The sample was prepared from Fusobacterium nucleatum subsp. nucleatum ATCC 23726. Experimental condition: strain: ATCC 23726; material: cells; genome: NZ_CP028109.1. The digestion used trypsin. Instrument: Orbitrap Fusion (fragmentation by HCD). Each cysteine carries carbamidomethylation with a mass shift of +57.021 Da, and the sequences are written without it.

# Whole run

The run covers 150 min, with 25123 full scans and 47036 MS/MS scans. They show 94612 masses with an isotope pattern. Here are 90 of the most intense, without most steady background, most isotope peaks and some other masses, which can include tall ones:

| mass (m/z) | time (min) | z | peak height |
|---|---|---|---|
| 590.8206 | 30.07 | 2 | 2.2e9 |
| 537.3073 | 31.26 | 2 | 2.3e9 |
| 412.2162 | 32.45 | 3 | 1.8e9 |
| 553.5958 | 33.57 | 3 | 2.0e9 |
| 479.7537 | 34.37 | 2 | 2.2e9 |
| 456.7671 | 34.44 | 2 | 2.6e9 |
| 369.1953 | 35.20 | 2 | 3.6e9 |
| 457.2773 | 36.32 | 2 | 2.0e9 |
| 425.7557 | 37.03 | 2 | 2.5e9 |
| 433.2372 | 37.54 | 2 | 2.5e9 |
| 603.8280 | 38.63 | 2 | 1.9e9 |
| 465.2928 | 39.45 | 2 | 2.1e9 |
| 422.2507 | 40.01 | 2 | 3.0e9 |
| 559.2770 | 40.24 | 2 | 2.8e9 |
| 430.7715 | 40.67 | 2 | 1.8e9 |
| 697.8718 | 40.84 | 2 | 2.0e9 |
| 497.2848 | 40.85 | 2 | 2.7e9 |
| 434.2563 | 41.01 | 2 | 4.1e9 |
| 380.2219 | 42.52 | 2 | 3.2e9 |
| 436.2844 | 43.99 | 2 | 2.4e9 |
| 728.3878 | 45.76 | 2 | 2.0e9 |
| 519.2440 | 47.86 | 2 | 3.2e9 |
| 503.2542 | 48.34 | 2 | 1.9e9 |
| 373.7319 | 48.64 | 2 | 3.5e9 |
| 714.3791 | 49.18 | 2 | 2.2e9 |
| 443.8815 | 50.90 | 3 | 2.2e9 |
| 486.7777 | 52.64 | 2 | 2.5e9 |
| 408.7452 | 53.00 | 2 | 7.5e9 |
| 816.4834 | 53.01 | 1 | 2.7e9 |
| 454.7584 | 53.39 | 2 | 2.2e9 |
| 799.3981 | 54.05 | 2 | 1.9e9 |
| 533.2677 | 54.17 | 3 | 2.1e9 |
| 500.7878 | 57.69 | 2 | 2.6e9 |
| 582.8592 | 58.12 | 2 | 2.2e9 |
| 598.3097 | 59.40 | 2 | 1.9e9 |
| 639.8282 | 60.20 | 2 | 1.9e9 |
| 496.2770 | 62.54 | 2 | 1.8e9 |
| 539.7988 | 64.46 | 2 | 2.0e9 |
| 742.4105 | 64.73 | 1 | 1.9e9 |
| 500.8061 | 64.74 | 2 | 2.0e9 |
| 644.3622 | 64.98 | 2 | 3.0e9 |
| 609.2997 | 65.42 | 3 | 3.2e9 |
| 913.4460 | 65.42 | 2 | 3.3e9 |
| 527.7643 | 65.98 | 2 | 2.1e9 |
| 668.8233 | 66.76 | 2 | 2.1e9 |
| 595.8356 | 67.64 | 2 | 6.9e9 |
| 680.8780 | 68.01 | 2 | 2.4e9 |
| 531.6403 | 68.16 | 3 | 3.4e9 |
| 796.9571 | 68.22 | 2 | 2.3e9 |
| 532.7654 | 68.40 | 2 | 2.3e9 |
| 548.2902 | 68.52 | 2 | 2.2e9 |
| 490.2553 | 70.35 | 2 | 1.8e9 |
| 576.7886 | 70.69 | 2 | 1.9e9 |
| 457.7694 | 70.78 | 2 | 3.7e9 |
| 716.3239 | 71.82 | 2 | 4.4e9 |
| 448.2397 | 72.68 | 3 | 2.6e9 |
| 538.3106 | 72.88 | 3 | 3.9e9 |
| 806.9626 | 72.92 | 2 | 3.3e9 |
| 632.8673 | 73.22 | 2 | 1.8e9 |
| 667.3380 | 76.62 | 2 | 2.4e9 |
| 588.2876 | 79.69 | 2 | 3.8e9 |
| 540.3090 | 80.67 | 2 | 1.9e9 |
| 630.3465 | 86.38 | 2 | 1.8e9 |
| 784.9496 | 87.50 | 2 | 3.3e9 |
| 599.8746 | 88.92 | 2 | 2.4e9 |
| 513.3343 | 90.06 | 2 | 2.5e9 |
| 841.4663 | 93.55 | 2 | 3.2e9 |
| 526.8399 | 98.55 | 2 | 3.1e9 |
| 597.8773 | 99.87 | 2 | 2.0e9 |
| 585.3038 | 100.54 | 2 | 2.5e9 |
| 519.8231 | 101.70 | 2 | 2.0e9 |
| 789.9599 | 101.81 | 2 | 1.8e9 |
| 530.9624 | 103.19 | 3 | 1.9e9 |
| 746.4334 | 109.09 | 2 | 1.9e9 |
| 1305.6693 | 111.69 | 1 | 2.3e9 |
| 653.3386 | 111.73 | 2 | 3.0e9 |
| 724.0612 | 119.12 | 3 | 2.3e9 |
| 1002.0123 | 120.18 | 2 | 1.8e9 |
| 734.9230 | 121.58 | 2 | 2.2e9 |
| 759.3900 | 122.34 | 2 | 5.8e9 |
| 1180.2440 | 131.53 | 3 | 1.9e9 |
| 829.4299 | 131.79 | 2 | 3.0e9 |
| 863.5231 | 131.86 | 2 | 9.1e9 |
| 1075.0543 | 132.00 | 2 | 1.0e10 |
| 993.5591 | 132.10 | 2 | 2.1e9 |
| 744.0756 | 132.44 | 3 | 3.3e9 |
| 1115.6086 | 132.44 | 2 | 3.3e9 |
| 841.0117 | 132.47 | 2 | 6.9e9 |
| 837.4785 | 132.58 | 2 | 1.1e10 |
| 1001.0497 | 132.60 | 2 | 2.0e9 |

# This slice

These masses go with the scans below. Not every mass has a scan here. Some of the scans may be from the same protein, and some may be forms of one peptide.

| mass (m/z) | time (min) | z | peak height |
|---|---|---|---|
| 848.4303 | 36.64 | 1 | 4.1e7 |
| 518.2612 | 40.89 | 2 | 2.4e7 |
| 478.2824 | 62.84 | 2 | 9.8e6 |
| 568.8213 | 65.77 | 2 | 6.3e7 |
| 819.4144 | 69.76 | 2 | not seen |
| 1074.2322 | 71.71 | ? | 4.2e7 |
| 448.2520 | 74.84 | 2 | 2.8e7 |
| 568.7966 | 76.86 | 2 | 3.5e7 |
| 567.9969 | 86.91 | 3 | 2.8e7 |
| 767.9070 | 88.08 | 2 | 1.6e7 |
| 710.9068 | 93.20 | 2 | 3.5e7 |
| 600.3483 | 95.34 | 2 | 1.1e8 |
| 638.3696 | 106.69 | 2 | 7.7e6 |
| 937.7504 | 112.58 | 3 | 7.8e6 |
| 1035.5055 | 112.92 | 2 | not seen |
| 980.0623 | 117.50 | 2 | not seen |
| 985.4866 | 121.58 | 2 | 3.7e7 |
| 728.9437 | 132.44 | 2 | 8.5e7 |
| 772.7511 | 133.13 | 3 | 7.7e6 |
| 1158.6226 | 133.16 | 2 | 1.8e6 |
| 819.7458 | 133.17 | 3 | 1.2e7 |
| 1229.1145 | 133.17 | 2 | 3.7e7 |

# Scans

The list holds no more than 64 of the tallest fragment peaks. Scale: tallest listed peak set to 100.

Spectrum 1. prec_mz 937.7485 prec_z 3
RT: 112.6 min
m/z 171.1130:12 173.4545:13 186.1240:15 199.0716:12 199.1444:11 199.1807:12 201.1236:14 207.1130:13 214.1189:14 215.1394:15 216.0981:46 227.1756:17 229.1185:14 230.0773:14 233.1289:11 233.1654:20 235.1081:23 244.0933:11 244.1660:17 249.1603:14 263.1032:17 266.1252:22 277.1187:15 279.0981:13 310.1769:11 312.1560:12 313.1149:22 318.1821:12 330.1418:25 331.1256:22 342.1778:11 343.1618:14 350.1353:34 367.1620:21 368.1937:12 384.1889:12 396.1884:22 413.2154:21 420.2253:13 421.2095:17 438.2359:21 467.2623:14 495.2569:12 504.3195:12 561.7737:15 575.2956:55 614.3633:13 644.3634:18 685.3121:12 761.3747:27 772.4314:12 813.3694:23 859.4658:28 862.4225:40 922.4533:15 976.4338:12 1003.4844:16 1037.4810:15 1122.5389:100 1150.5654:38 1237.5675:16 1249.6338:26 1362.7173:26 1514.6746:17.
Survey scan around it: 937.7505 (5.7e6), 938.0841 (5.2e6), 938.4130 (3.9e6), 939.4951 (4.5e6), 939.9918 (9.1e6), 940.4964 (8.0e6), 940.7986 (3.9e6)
Call: no reliable match

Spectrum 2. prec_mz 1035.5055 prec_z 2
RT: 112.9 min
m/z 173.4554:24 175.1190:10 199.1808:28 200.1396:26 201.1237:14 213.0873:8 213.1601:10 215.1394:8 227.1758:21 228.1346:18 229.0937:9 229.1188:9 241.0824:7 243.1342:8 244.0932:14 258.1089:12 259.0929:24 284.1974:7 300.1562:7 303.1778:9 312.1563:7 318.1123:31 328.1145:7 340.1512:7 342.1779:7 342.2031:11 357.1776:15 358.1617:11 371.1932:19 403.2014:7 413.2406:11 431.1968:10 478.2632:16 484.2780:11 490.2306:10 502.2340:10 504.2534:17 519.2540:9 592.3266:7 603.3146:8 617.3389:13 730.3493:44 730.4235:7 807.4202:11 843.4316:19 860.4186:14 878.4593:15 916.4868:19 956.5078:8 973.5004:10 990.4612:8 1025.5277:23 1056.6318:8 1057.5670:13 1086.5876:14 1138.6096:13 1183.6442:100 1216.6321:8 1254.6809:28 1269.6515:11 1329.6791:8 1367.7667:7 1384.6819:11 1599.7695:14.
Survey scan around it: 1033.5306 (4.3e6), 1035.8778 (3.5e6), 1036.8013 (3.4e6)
Call: EEVLSQDMLFATLDTTTR
Match probability: 99%
Protein: GTPase HflX (hflX, D5RDR1)
Fragment ions: 175.12 -> y1, 478.26 -> y4, 807.42 -> y7, 878.46 -> y8, 1025.53 -> y9, 1138.61 -> y10, 1269.65 -> y11, 1384.68 -> y12, 1599.77 -> y14, 259.09 -> b2, 358.16 -> b3, 241.08 -> b2-H2O, 340.15 -> b3-H2O, 342.20 -> internal-EVL

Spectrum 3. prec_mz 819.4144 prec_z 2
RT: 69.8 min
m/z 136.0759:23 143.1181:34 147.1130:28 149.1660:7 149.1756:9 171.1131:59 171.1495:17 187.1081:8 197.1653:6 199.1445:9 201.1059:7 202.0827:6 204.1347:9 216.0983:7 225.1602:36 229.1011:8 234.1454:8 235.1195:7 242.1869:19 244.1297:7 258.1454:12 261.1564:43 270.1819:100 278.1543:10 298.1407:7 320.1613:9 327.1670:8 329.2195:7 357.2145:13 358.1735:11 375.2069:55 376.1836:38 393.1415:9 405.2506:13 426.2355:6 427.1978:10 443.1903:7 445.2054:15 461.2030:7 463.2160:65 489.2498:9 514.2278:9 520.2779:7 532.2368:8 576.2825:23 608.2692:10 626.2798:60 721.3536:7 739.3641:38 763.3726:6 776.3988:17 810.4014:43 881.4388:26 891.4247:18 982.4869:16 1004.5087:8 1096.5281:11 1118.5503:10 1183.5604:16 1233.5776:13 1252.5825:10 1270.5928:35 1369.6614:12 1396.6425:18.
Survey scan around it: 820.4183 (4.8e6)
Call: LKYDNLDSISNPMK
Match probability: 99%
Protein: Phospholipase, patatin family (HMPREF0397_1968, D5RFI3)
Fragment ions: 147.11 -> y1, 278.15 -> y2, 375.21 -> y3, 489.25 -> y4, 576.28 -> y5, 776.40 -> y7, 891.42 -> y8, 1004.51 -> y9, 1118.55 -> y10, 1233.58 -> y11, 1396.64 -> y12, 242.19 -> b2, 405.25 -> b3, 520.28 -> b4, 225.16 -> b2-NH3, 393.14 -> internal-YDN, 136.08 -> imm. Y

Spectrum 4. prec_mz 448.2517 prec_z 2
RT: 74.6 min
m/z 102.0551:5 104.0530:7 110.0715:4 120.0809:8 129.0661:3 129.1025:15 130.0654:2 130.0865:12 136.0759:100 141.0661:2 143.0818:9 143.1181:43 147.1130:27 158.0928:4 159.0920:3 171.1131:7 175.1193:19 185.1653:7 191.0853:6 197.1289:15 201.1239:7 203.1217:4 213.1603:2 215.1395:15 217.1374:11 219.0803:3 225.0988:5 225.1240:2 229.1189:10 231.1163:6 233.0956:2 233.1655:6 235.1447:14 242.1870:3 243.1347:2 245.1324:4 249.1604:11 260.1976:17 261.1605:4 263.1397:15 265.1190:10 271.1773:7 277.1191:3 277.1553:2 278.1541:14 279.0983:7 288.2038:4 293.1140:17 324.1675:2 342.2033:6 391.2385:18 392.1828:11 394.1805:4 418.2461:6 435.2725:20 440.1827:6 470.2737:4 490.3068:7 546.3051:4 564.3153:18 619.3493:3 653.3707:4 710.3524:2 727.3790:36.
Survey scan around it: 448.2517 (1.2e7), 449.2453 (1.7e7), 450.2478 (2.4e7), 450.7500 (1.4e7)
Call: ELYVMLK
Match probability: 85%
Other contenders: LYDIIMK (10%)
Another sequence also explains some of the peaks.
Protein: ParB/Sulfiredoxin domain-containing protein (HMPREF0397_1791, D5RF06)
Fragment ions for the first candidate: 147.11 -> y1, 260.20 -> y2, 391.24 -> y3, 490.31 -> y4, 653.37 -> y5, 243.13 -> b2, 129.10 -> y1-H2O, 130.09 -> y1-NH3, 242.19 -> y2-H2O, 225.12 -> b2-H2O, 102.06 -> a1, 215.14 -> a2, 394.18 -> internal-YVM, 104.05 -> imm. M, 136.08 -> imm. Y

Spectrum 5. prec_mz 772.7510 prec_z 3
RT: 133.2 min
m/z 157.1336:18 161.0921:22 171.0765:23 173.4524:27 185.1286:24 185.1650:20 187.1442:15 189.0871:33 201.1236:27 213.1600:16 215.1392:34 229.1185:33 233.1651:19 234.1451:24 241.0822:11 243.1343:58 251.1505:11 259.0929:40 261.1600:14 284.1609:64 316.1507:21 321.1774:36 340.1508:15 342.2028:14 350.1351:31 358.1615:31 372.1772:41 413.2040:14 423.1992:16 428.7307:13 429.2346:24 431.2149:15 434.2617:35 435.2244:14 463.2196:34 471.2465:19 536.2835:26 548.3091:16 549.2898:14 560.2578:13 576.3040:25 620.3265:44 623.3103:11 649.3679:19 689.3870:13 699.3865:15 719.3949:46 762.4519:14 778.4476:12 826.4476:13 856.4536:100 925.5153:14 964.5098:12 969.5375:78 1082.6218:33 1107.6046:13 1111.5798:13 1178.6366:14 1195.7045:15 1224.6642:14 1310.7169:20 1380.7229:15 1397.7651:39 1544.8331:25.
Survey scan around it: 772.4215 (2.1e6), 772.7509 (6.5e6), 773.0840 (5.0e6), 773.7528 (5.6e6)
Call: STLEEVIFSDLIIHVADISSK
Match probability: 99%
Protein: GTPase HflX (hflX, D5RDR1)
Fragment ions: 234.15 -> y2, 321.18 -> y3, 161.09 -> y3 2+, 434.26 -> y4, 549.29 -> y5, 620.33 -> y6, 719.39 -> y7, 856.45 -> y8, 428.73 -> y8 2+, 969.54 -> y9, 1082.62 -> y10, 1195.70 -> y11, 1397.77 -> y13, 699.39 -> y13 2+, 1544.83 -> y14, 189.09 -> b2, 431.21 -> b4, 560.26 -> b5, 171.08 -> b2-H2O, 284.16 -> b3-H2O, 413.20 -> b4-H2O, 185.17 -> internal-VI-CO, 187.14 -> internal-TL-CO, 201.12 -> internal-IS, 213.16 -> internal-VI, 215.14 -> internal-TL, 229.12 -> internal-EV, 233.17 -> internal-IF-CO, 241.08 -> internal-EE-H2O, 243.13 -> internal-LE, 251.15 -> internal-IH, 259.09 -> internal-EE, 261.16 -> internal-IF, 316.15 -> internal-SDL, 340.15 -> internal-EEV-H2O, 342.20 -> internal-EVI, 350.14 -> internal-FSD, 358.16 -> internal-EEV, 372.18 -> internal-LEE, 423.20 -> internal-HVAD, 429.23 -> internal-SDLI, 463.22 -> internal-IFSD, 471.25 -> internal-LEEV

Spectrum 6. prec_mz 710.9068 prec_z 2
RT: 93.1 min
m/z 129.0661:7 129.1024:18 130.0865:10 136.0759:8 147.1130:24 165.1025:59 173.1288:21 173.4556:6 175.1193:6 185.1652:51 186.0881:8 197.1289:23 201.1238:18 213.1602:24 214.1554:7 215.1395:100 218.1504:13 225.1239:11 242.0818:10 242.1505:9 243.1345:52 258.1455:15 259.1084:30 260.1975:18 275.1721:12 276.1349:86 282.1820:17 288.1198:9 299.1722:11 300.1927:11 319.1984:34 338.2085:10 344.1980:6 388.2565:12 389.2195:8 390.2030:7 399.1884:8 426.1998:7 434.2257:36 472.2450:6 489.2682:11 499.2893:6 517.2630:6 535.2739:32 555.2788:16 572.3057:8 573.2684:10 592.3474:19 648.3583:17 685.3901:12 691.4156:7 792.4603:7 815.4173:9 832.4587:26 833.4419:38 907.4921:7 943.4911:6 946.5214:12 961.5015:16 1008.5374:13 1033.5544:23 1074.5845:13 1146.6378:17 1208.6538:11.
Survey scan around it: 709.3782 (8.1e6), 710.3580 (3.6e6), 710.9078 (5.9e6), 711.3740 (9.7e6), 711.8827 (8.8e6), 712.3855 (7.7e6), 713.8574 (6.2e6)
Call: IVSLTDTVGFIQK
Match probability: 99%
Protein: GTPase HflX (hflX, D5RDR1)
Fragment ions: 147.11 -> y1, 275.17 -> y2, 388.26 -> y3, 592.35 -> y5, 691.42 -> y6, 792.46 -> y7, 907.49 -> y8, 1008.54 -> y9, 1208.65 -> y11, 213.16 -> b2, 300.19 -> b3, 1033.55 -> b10, 1146.64 -> b11, 129.10 -> y1-H2O, 130.09 -> y1-NH3, 258.15 -> y2-NH3, 282.18 -> b3-H2O, 185.17 -> a2, 389.22 -> internal-FIQ

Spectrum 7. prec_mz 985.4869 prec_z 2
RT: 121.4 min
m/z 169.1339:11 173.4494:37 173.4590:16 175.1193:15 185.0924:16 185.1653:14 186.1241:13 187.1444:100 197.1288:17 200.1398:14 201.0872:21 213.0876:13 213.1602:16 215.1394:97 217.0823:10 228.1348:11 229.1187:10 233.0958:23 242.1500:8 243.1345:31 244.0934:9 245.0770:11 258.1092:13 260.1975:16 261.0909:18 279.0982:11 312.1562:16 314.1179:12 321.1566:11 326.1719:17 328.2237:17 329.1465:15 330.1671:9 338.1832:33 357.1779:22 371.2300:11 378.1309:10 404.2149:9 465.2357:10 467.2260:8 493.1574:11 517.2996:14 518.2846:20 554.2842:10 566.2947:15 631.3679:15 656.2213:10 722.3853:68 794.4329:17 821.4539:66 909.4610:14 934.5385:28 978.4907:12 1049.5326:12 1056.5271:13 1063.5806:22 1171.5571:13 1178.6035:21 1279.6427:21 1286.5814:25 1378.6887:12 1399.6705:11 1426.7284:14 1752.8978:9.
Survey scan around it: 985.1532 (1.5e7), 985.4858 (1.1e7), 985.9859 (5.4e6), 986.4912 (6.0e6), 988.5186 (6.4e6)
Call: TLLENLDDFDYLEEIK
Match probability: 99%
Protein: GTPase HflX (hflX, D5RDR1)
Fragment ions: 260.20 -> y2, 518.28 -> y4, 631.37 -> y5, 794.43 -> y6, 909.46 -> y7, 1056.53 -> y8, 1171.56 -> y9, 1286.58 -> y10, 1399.67 -> y11, 215.14 -> b2, 328.22 -> b3, 371.23 -> y3-H2O, 197.13 -> b2-H2O, 554.28 -> b5-NH3, 187.14 -> a2, 357.18 -> internal-LEN, 378.13 -> internal-DDF, 493.16 -> internal-DDFD
Another precursor seems to contribute: EMAEQLTGKPDPVEFTDEIVGVVEYR/3 at m/z 984.48, with 175.12 -> y1, 261.09 -> b2, 338.18 -> y2, 467.23 -> y3, 566.29 -> y4, 722.39 -> y6, 821.45 -> y7, 934.54 -> y8, 1063.58 -> y9, 1178.60 -> y10, 1426.73 -> y12

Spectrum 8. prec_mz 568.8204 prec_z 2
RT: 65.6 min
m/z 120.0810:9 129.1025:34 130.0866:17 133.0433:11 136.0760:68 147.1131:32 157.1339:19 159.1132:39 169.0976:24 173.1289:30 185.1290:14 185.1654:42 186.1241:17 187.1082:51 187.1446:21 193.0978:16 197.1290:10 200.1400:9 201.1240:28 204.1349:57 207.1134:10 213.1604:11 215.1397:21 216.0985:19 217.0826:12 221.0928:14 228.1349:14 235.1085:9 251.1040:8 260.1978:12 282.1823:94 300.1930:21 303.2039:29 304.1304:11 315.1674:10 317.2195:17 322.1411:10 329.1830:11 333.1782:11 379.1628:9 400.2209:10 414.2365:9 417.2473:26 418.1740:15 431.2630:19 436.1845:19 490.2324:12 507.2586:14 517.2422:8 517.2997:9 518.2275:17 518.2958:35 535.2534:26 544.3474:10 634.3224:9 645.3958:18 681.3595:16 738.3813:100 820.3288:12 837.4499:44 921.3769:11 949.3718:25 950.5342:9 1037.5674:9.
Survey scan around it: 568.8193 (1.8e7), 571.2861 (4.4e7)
Call: VSLVGYTNVGK
Match probability: 99%
Protein: GTPase HflX (hflX, D5RDR1)
Fragment ions: 147.11 -> y1, 204.13 -> y2, 303.20 -> y3, 417.25 -> y4, 518.30 -> y5, 681.36 -> y6, 738.38 -> y7, 837.45 -> y8, 950.53 -> y9, 1037.57 -> y10, 187.11 -> b2, 300.19 -> b3, 129.10 -> y1-H2O, 130.09 -> y1-NH3, 186.12 -> y2-H2O, 400.22 -> y4-NH3, 169.10 -> b2-H2O, 282.18 -> b3-H2O, 159.11 -> a2, 173.13 -> internal-SL-CO, 185.17 -> internal-LV-CO, 193.10 -> internal-GY-CO, 201.12 -> internal-SL, 213.16 -> internal-LV, 216.10 -> internal-TN, 221.09 -> internal-GY, 304.13 -> internal-GYT-H2O, 315.17 -> internal-TNV, 322.14 -> internal-GYT, 379.16 -> internal-YTN, 436.18 -> internal-GYTN, 136.08 -> imm. Y

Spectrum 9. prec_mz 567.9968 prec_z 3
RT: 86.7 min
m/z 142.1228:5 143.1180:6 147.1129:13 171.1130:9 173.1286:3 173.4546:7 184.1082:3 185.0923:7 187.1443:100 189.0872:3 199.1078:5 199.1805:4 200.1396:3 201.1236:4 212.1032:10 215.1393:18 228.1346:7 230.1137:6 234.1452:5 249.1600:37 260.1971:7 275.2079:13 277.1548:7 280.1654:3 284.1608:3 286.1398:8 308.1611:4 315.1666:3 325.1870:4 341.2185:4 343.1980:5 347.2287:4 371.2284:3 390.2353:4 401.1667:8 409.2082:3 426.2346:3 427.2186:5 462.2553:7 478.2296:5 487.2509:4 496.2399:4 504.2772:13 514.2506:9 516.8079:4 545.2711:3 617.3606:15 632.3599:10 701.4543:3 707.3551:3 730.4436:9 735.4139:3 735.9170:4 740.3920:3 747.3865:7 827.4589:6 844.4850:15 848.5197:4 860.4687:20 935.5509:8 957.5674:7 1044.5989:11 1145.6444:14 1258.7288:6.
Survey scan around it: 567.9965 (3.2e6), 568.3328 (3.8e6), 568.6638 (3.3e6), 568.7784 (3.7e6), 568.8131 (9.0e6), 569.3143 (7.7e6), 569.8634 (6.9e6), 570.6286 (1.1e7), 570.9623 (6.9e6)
Call: TIQTLTSLNLLNDKK
Match probability: 99%
Protein: Glutamate racemase (murI, Q8REE6)
Fragment ions: 147.11 -> y1, 275.21 -> y2, 390.24 -> y3, 504.28 -> y4, 617.36 -> y5, 730.44 -> y6, 844.49 -> y7, 957.57 -> y8, 1044.60 -> y9, 1145.64 -> y10, 1258.73 -> y11, 215.14 -> b2, 343.20 -> b3, 487.25 -> y4-NH3, 827.46 -> y7-NH3, 735.41 -> y13-H2O 2+, 735.92 -> y13-NH3 2+, 325.19 -> b3-H2O, 426.23 -> b4-H2O, 427.22 -> b4-NH3, 187.14 -> a2, 173.13 -> internal-SL-CO, 189.09 -> internal-TS, 200.14 -> internal-LN-CO, 201.12 -> internal-SL, 212.10 -> internal-QT-H2O, 228.13 -> internal-LN, 230.11 -> internal-QT, 315.17 -> internal-SLN, 341.22 -> internal-LNL
Another precursor seems to contribute: YILDGIDISK/2 at m/z 568.81, with 234.15 -> y2, 277.15 -> b2, 347.23 -> y3, 462.26 -> y4, 632.36 -> y6, 747.39 -> y7, 860.47 -> y8

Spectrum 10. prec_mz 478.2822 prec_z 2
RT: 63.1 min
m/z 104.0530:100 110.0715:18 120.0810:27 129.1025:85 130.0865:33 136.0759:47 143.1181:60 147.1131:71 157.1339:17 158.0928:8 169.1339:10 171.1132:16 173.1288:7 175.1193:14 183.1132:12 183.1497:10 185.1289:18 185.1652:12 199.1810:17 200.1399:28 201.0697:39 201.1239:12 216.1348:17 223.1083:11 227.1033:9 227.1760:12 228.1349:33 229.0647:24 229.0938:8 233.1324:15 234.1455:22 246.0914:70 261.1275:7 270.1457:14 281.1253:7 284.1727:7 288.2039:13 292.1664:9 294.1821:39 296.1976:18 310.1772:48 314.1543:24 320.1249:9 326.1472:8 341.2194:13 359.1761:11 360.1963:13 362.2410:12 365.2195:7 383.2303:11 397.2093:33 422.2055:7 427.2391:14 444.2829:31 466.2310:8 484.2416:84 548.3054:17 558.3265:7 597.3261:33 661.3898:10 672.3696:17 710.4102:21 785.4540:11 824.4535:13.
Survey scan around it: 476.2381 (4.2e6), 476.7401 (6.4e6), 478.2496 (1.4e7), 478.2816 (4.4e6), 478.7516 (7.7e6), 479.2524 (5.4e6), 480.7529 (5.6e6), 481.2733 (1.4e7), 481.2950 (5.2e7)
Call: GLLNNPISK
Match probability: 99%
Protein: Phospholipase, patatin family (HMPREF0397_1968, D5RFI3)
Fragment ions: 147.11 -> y1, 234.15 -> y2, 444.28 -> y4, 558.33 -> y5, 672.37 -> y6, 785.45 -> y7, 171.11 -> b2, 129.10 -> y1-H2O, 130.09 -> y1-NH3, 216.13 -> y2-H2O, 143.12 -> a2
Another precursor seems to contribute: MNLISSYK/2 at m/z 478.25, with 246.09 -> b2, 310.18 -> y2, 359.18 -> b3, 397.21 -> y3, 484.24 -> y4, 597.33 -> y5, 710.41 -> y6, 824.45 -> y7

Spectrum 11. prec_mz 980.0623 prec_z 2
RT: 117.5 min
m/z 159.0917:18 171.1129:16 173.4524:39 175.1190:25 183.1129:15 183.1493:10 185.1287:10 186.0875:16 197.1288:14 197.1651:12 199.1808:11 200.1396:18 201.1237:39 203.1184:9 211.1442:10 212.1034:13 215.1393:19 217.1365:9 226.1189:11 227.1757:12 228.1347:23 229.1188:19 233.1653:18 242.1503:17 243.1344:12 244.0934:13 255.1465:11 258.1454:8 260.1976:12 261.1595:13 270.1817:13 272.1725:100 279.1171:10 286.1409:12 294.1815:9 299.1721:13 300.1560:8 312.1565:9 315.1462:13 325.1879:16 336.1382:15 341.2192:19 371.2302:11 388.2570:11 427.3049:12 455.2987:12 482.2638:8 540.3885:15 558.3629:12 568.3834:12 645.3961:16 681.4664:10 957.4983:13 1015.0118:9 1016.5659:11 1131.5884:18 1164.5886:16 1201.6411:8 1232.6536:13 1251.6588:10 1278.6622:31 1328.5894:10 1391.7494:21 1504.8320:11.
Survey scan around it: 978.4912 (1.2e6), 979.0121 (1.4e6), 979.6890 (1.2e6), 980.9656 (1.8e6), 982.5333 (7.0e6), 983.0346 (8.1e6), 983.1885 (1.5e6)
Call: KVNLLIFDEELSGLQLK
Match probability: 99%
Protein: GTPase HflX (hflX, D5RDR1)
Fragment ions: 260.20 -> y2, 388.26 -> y3, 558.36 -> y5, 645.40 -> y6, 1016.57 -> y9, 1131.59 -> y10, 1278.66 -> y11, 1391.75 -> y12, 1504.83 -> y13, 455.30 -> b4, 568.38 -> b5, 681.47 -> b6, 1201.64 -> b10, 371.23 -> y3-NH3, 211.14 -> b2-NH3, 325.19 -> b3-NH3, 427.30 -> a4, 540.39 -> a5, 258.15 -> internal-LSG, 299.17 -> internal-GLQ, 341.22 -> internal-NLL

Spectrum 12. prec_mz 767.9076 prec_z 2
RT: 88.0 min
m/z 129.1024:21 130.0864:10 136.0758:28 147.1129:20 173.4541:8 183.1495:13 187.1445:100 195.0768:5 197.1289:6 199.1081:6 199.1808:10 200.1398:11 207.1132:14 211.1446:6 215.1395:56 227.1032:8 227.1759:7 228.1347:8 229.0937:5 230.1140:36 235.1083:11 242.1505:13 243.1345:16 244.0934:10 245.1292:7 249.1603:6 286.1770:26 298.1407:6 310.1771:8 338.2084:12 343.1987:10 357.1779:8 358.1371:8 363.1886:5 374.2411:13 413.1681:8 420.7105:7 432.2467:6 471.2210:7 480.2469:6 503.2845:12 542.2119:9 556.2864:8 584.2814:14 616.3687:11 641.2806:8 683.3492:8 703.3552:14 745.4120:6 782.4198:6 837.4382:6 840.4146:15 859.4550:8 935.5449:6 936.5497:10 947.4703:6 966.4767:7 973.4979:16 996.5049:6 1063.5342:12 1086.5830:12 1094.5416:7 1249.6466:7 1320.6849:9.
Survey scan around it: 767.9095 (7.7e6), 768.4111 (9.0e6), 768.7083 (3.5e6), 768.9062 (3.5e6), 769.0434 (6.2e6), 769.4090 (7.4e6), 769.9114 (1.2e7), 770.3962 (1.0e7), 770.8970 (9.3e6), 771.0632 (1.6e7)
Call: TIAYLNNELENIK
Match probability: 99%
Protein: GTPase HflX (hflX, D5RDR1)
Fragment ions: 147.11 -> y1, 374.24 -> y3, 503.28 -> y4, 616.37 -> y5, 745.41 -> y6, 859.46 -> y7, 973.50 -> y8, 1086.58 -> y9, 1249.65 -> y10, 1320.68 -> y11, 215.14 -> b2, 286.18 -> b3, 129.10 -> y1-H2O, 130.09 -> y1-NH3, 197.13 -> b2-H2O, 187.14 -> a2, 200.14 -> internal-LN-CO, 207.11 -> internal-AY-CO, 228.13 -> internal-LN, 229.09 -> internal-NN, 235.11 -> internal-AY, 243.13 -> internal-EL, 244.09 -> internal-NE, 357.18 -> internal-NEL, 358.14 -> internal-NNE, 471.22 -> internal-LNNE, 136.08 -> imm. Y

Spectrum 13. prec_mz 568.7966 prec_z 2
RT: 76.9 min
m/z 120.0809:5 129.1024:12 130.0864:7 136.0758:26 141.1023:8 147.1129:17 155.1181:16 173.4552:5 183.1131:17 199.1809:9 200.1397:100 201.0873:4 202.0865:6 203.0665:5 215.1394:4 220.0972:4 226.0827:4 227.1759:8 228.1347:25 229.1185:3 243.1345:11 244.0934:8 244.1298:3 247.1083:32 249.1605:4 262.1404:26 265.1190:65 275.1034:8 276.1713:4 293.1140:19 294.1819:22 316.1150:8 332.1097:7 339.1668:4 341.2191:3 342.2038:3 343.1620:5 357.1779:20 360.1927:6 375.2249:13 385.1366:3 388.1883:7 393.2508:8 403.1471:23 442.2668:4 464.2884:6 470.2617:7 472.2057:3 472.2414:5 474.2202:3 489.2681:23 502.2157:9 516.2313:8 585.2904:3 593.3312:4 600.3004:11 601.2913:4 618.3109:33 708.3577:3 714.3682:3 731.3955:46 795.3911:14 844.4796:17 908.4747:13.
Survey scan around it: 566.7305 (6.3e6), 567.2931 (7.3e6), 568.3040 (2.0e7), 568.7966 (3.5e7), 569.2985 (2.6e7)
Call: EYILENLDK
Match probability: 99%
Protein: GTPase HflX (hflX, D5RDR1)
Fragment ions: 147.11 -> y1, 262.14 -> y2, 375.22 -> y3, 489.27 -> y4, 618.31 -> y5, 731.40 -> y6, 844.48 -> y7, 293.11 -> b2, 129.10 -> y1-H2O, 130.09 -> y1-NH3, 244.13 -> y2-H2O, 472.24 -> y4-NH3, 600.30 -> y5-H2O, 714.37 -> y6-NH3, 275.10 -> b2-H2O, 388.19 -> b3-H2O, 265.12 -> a2, 199.18 -> internal-IL-CO, 215.14 -> internal-LE-CO, 226.08 -> internal-EN-H2O, 227.18 -> internal-IL, 229.12 -> internal-LD, 243.13 -> internal-LE, 244.09 -> internal-EN, 339.17 -> internal-LEN-H2O, 343.16 -> internal-NLD, 357.18 -> internal-LEN, 470.26 -> internal-ILEN, 472.21 -> internal-ENLD, 136.08 -> imm. Y
Another precursor seems to contribute: NIISDEAVFK/2 at m/z 568.30, with 228.13 -> b2, 294.18 -> y2, 341.22 -> b3, 393.25 -> y3, 464.29 -> y4, 593.33 -> y5, 708.36 -> y6, 795.39 -> y7, 908.47 -> y8

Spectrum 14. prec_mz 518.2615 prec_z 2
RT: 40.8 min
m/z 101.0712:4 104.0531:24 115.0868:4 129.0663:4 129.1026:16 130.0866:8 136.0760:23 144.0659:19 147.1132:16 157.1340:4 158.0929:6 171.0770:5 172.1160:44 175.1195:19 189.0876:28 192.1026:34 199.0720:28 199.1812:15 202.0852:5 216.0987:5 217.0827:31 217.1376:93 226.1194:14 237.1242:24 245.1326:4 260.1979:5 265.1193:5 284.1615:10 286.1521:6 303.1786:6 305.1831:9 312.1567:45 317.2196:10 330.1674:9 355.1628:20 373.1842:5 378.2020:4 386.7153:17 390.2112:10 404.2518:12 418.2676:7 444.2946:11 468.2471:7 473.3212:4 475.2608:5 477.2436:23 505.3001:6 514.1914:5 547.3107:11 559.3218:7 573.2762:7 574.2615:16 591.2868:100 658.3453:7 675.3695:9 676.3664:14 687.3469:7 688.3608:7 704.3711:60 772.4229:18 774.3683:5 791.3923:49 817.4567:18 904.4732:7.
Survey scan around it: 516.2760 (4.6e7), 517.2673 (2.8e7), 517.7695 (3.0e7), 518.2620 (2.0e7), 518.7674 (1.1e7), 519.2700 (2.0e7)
Call: MIN[Deamidated]GNTSGLK
Match probability: 98%
Protein: GTPase HflX (hflX, D5RDR1)
Fragment ions: 147.11 -> y1, 260.20 -> y2, 317.22 -> y3, 404.25 -> y4, 505.30 -> y5, 676.37 -> y7, 791.39 -> y8, 904.47 -> y9, 245.13 -> b2, 129.10 -> y1-H2O, 130.09 -> y1-NH3, 774.37 -> y8-NH3, 217.14 -> a2, 104.05 -> imm. M

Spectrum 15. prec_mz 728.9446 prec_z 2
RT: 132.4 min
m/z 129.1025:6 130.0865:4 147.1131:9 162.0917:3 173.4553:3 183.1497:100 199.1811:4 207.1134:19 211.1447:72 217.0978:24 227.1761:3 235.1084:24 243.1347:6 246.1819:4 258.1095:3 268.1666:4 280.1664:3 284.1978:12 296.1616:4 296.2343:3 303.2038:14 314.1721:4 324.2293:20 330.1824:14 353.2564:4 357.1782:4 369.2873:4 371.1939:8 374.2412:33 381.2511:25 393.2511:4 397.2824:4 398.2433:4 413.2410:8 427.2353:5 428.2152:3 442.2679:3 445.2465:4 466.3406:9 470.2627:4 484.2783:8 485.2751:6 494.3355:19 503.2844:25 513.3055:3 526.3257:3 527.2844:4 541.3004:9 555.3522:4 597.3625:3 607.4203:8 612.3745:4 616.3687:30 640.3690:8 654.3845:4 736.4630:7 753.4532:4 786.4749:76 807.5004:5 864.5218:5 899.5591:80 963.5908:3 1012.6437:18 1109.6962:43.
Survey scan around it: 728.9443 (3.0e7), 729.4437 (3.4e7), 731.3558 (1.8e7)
Call: FSLPIIGIIEAGVK
Match probability: 99%
Protein: Glutamate racemase (murI, Q8REE6)
Fragment ions: 147.11 -> y1, 246.18 -> y2, 303.20 -> y3, 374.24 -> y4, 503.28 -> y5, 616.37 -> y6, 786.47 -> y8, 899.56 -> y9, 1012.64 -> y10, 1109.70 -> y11, 555.35 -> y11 2+, 235.11 -> b2, 445.25 -> b4, 129.10 -> y1-H2O, 130.09 -> y1-NH3, 485.28 -> y5-H2O, 217.10 -> b2-H2O, 330.18 -> b3-H2O, 427.24 -> b4-H2O, 207.11 -> a2, 183.15 -> internal-LP-CO, 199.18 -> internal-II-CO, 211.14 -> internal-LP, 227.18 -> internal-II, 243.13 -> internal-IE, 258.11 -> internal-EAG, 284.20 -> internal-IIG, 296.16 -> internal-IEA-H2O, 314.17 -> internal-IEA, 324.23 -> internal-LPI, 357.18 -> internal-EAGV, 371.19 -> internal-IEAG, 381.25 -> internal-PIIG, 397.28 -> internal-IIGI, 413.24 -> internal-GIIE, 494.34 -> internal-PIIGI, 607.42 -> internal-PIIGII

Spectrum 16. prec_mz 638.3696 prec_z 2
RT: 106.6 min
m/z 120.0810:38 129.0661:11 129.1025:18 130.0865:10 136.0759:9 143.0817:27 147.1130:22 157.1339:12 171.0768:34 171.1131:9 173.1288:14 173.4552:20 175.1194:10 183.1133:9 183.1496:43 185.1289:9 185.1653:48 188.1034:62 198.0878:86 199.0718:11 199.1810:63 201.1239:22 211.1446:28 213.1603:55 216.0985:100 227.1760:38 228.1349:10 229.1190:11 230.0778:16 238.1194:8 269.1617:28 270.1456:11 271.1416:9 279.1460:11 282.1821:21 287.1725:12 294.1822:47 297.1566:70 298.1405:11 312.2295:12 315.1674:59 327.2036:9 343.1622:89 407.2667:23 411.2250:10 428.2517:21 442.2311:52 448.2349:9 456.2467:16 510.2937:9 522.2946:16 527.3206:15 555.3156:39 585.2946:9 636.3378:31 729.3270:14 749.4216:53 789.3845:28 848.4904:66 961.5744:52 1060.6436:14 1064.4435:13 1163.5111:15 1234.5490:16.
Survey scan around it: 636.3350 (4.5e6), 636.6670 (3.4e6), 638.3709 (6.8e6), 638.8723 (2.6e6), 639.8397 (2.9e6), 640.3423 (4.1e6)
Call: NTVIVLNDIFK
Match probability: 99%
Protein: Phospholipase, patatin family (HMPREF0397_1968, D5RFI3)
Fragment ions: 147.11 -> y1, 294.18 -> y2, 407.27 -> y3, 522.29 -> y4, 636.34 -> y5, 749.42 -> y6, 848.49 -> y7, 961.57 -> y8, 1060.64 -> y9, 216.10 -> b2, 315.17 -> b3, 428.25 -> b4, 527.32 -> b5, 129.10 -> y1-H2O, 130.09 -> y1-NH3, 198.09 -> b2-H2O, 199.07 -> b2-NH3, 297.16 -> b3-H2O, 298.14 -> b3-NH3, 411.23 -> b4-NH3, 510.29 -> b5-NH3, 188.10 -> a2, 287.17 -> a3, 173.13 -> internal-TV-CO, 183.11 -> internal-TV-H2O, 185.17 -> internal-VI-CO, 201.12 -> internal-TV, 213.16 -> internal-VI, 228.13 -> internal-LN, 229.12 -> internal-DI, 230.08 -> internal-ND, 312.23 -> internal-VIV, 327.20 -> internal-VLN, 343.16 -> internal-LND, 442.23 -> internal-VLND, 456.25 -> internal-LNDI, 120.08 -> imm. F

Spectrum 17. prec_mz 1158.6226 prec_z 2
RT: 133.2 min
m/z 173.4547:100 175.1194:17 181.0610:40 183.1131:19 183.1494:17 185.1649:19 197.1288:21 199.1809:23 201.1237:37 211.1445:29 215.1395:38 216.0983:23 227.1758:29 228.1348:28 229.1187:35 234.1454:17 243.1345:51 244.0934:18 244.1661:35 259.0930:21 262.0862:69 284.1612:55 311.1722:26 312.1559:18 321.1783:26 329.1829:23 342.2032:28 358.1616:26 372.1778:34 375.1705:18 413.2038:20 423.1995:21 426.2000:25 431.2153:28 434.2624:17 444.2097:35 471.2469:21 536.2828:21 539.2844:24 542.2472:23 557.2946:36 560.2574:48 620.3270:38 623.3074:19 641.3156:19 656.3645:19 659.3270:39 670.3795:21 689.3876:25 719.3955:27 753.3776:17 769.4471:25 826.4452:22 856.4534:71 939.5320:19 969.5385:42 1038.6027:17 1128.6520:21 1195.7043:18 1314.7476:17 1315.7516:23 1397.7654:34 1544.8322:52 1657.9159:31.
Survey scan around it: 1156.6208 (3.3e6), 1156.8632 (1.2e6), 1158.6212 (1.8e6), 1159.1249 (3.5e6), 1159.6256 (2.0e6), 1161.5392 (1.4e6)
Same neutral mass as scan 5, in a different charge state and at about the same time. Shared peaks include scan 5's y4, y6, y7, y8, y9, y11, y13 and y14.
Call: STLEEVIFSDLIIHVADISSK
Match probability: 95%
Protein: GTPase HflX (hflX, D5RDR1)
Fragment ions: 234.15 -> y2, 321.18 -> y3, 434.26 -> y4, 620.33 -> y6, 719.40 -> y7, 856.45 -> y8, 969.54 -> y9, 1195.70 -> y11, 1397.77 -> y13, 1544.83 -> y14, 1657.92 -> y15, 431.22 -> b4, 560.26 -> b5, 659.33 -> b6, 284.16 -> b3-H2O, 413.20 -> b4-H2O, 542.25 -> b5-H2O, 641.32 -> b6-H2O, 342.20 -> internal-EVI, 358.16 -> internal-EEV, 372.18 -> internal-LEE, 423.20 -> internal-HVAD, 471.25 -> internal-LEEV

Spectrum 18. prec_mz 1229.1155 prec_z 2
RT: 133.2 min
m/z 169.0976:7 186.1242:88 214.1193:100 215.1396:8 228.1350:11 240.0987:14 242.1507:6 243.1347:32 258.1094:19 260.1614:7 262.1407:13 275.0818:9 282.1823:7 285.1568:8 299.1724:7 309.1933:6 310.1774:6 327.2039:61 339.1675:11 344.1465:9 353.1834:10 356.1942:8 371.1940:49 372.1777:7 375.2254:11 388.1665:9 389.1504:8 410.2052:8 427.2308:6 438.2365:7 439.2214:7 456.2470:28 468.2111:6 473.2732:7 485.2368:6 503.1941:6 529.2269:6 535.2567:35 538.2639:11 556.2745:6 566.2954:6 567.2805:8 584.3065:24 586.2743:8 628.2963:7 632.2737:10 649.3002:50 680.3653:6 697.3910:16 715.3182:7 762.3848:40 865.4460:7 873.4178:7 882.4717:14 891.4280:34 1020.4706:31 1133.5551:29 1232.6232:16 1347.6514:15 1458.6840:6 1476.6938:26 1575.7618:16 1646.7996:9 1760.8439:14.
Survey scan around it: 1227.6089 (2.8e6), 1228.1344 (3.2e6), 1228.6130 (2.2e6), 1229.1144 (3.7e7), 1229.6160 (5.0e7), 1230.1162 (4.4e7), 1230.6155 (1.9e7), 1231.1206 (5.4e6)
Call: NVIEQINAVEDVLEELNCLDK
Match probability: 99%
Protein: GTPase HflX (hflX, D5RDR1)
Fragment ions: 262.14 -> y2, 375.23 -> y3, 535.26 -> y4, 649.30 -> y5, 762.38 -> y6, 891.43 -> y7, 1020.47 -> y8, 1133.56 -> y9, 1232.62 -> y10, 1347.65 -> y11, 1476.69 -> y12, 1575.76 -> y13, 1646.80 -> y14, 1760.84 -> y15, 214.12 -> b2, 327.20 -> b3, 456.25 -> b4, 584.31 -> b5, 697.39 -> b6, 882.47 -> b8, 632.27 -> y5-NH3, 873.42 -> y7-H2O, 1458.68 -> y12-H2O, 309.19 -> b3-H2O, 310.18 -> b3-NH3, 438.24 -> b4-H2O, 439.22 -> b4-NH3, 566.30 -> b5-H2O, 567.28 -> b5-NH3, 680.37 -> b6-NH3, 865.45 -> b8-NH3, 186.12 -> a2, 215.14 -> internal-IE-CO, 228.14 -> internal-IN, 240.10 -> internal-EQ-H2O, 242.15 -> internal-QI, 243.13 -> internal-IE, 258.11 -> internal-EQ, 275.08 -> internal-NC, 285.16 -> internal-NAV, 299.17 -> internal-INA, 344.15 -> internal-VED, 353.18 -> internal-IEQ-H2O, 356.19 -> internal-QIN, 371.19 -> internal-IEQ, 372.18 -> internal-LEE, 388.17 -> internal-LNC, 389.15 -> internal-CLD, 427.23 -> internal-QINA, 485.24 -> internal-EQIN, 503.19 -> internal-NCLD

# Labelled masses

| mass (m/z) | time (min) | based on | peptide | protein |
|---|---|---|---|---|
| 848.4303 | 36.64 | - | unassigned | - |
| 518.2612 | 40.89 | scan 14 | MIN[Deamidated]GNTSGLK | hflX |
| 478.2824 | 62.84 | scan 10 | GLLNNPISK | Phospholipase, patatin family (D5RFI3) |
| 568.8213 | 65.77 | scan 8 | VSLVGYTNVGK | hflX |
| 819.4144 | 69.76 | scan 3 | LKYDNLDSISNPMK | Phospholipase, patatin family (D5RFI3) |
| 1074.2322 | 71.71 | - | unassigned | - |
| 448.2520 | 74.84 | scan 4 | ELYVMLK | ParB/Sulfiredoxin domain-containing protein (D5RF06) |
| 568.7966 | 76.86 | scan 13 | EYILENLDK | hflX |
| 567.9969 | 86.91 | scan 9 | TIQTLTSLNLLNDKK | murI |
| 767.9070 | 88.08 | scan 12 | TIAYLNNELENIK | hflX |
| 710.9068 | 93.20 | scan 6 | IVSLTDTVGFIQK | hflX |
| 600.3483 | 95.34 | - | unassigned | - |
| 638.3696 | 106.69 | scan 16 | NTVIVLNDIFK | Phospholipase, patatin family (D5RFI3) |
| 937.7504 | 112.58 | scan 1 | unassigned | - |
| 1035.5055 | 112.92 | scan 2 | EEVLSQDMLFATLDTTTR | hflX |
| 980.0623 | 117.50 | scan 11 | KVNLLIFDEELSGLQLK | hflX |
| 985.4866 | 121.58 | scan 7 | TLLENLDDFDYLEEIK | hflX |
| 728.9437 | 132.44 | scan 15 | FSLPIIGIIEAGVK | murI |
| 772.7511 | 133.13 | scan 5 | STLEEVIFSDLIIHVADISSK | hflX |
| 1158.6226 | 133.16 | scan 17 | STLEEVIFSDLIIHVADISSK | hflX |
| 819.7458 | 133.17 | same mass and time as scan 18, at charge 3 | NVIEQINAVEDVLEELNCLDK | hflX |
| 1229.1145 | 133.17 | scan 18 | NVIEQINAVEDVLEELNCLDK | hflX |

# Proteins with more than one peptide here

- Scans 2, 5, 6, 7, 8, 11, 12, 13, 14, 17 and 18: 10 peptides of GTPase HflX (hflX, D5RDR1). These scans cover residues 1-19, 145-160, 237-253, 333-345, 363-373, 393-410, 419-431 and 442-483 of its 600 residues.
- Scans 3, 10 and 16: 3 peptides of Phospholipase, patatin family (HMPREF0397_1968, D5RFI3). These scans cover residues 377-396 and 574-587 of its 760 residues.
- Scans 9 and 15: 2 peptides of Glutamate racemase (murI, Q8REE6). These scans cover residues 91-104 and 215-229 of its 264 residues.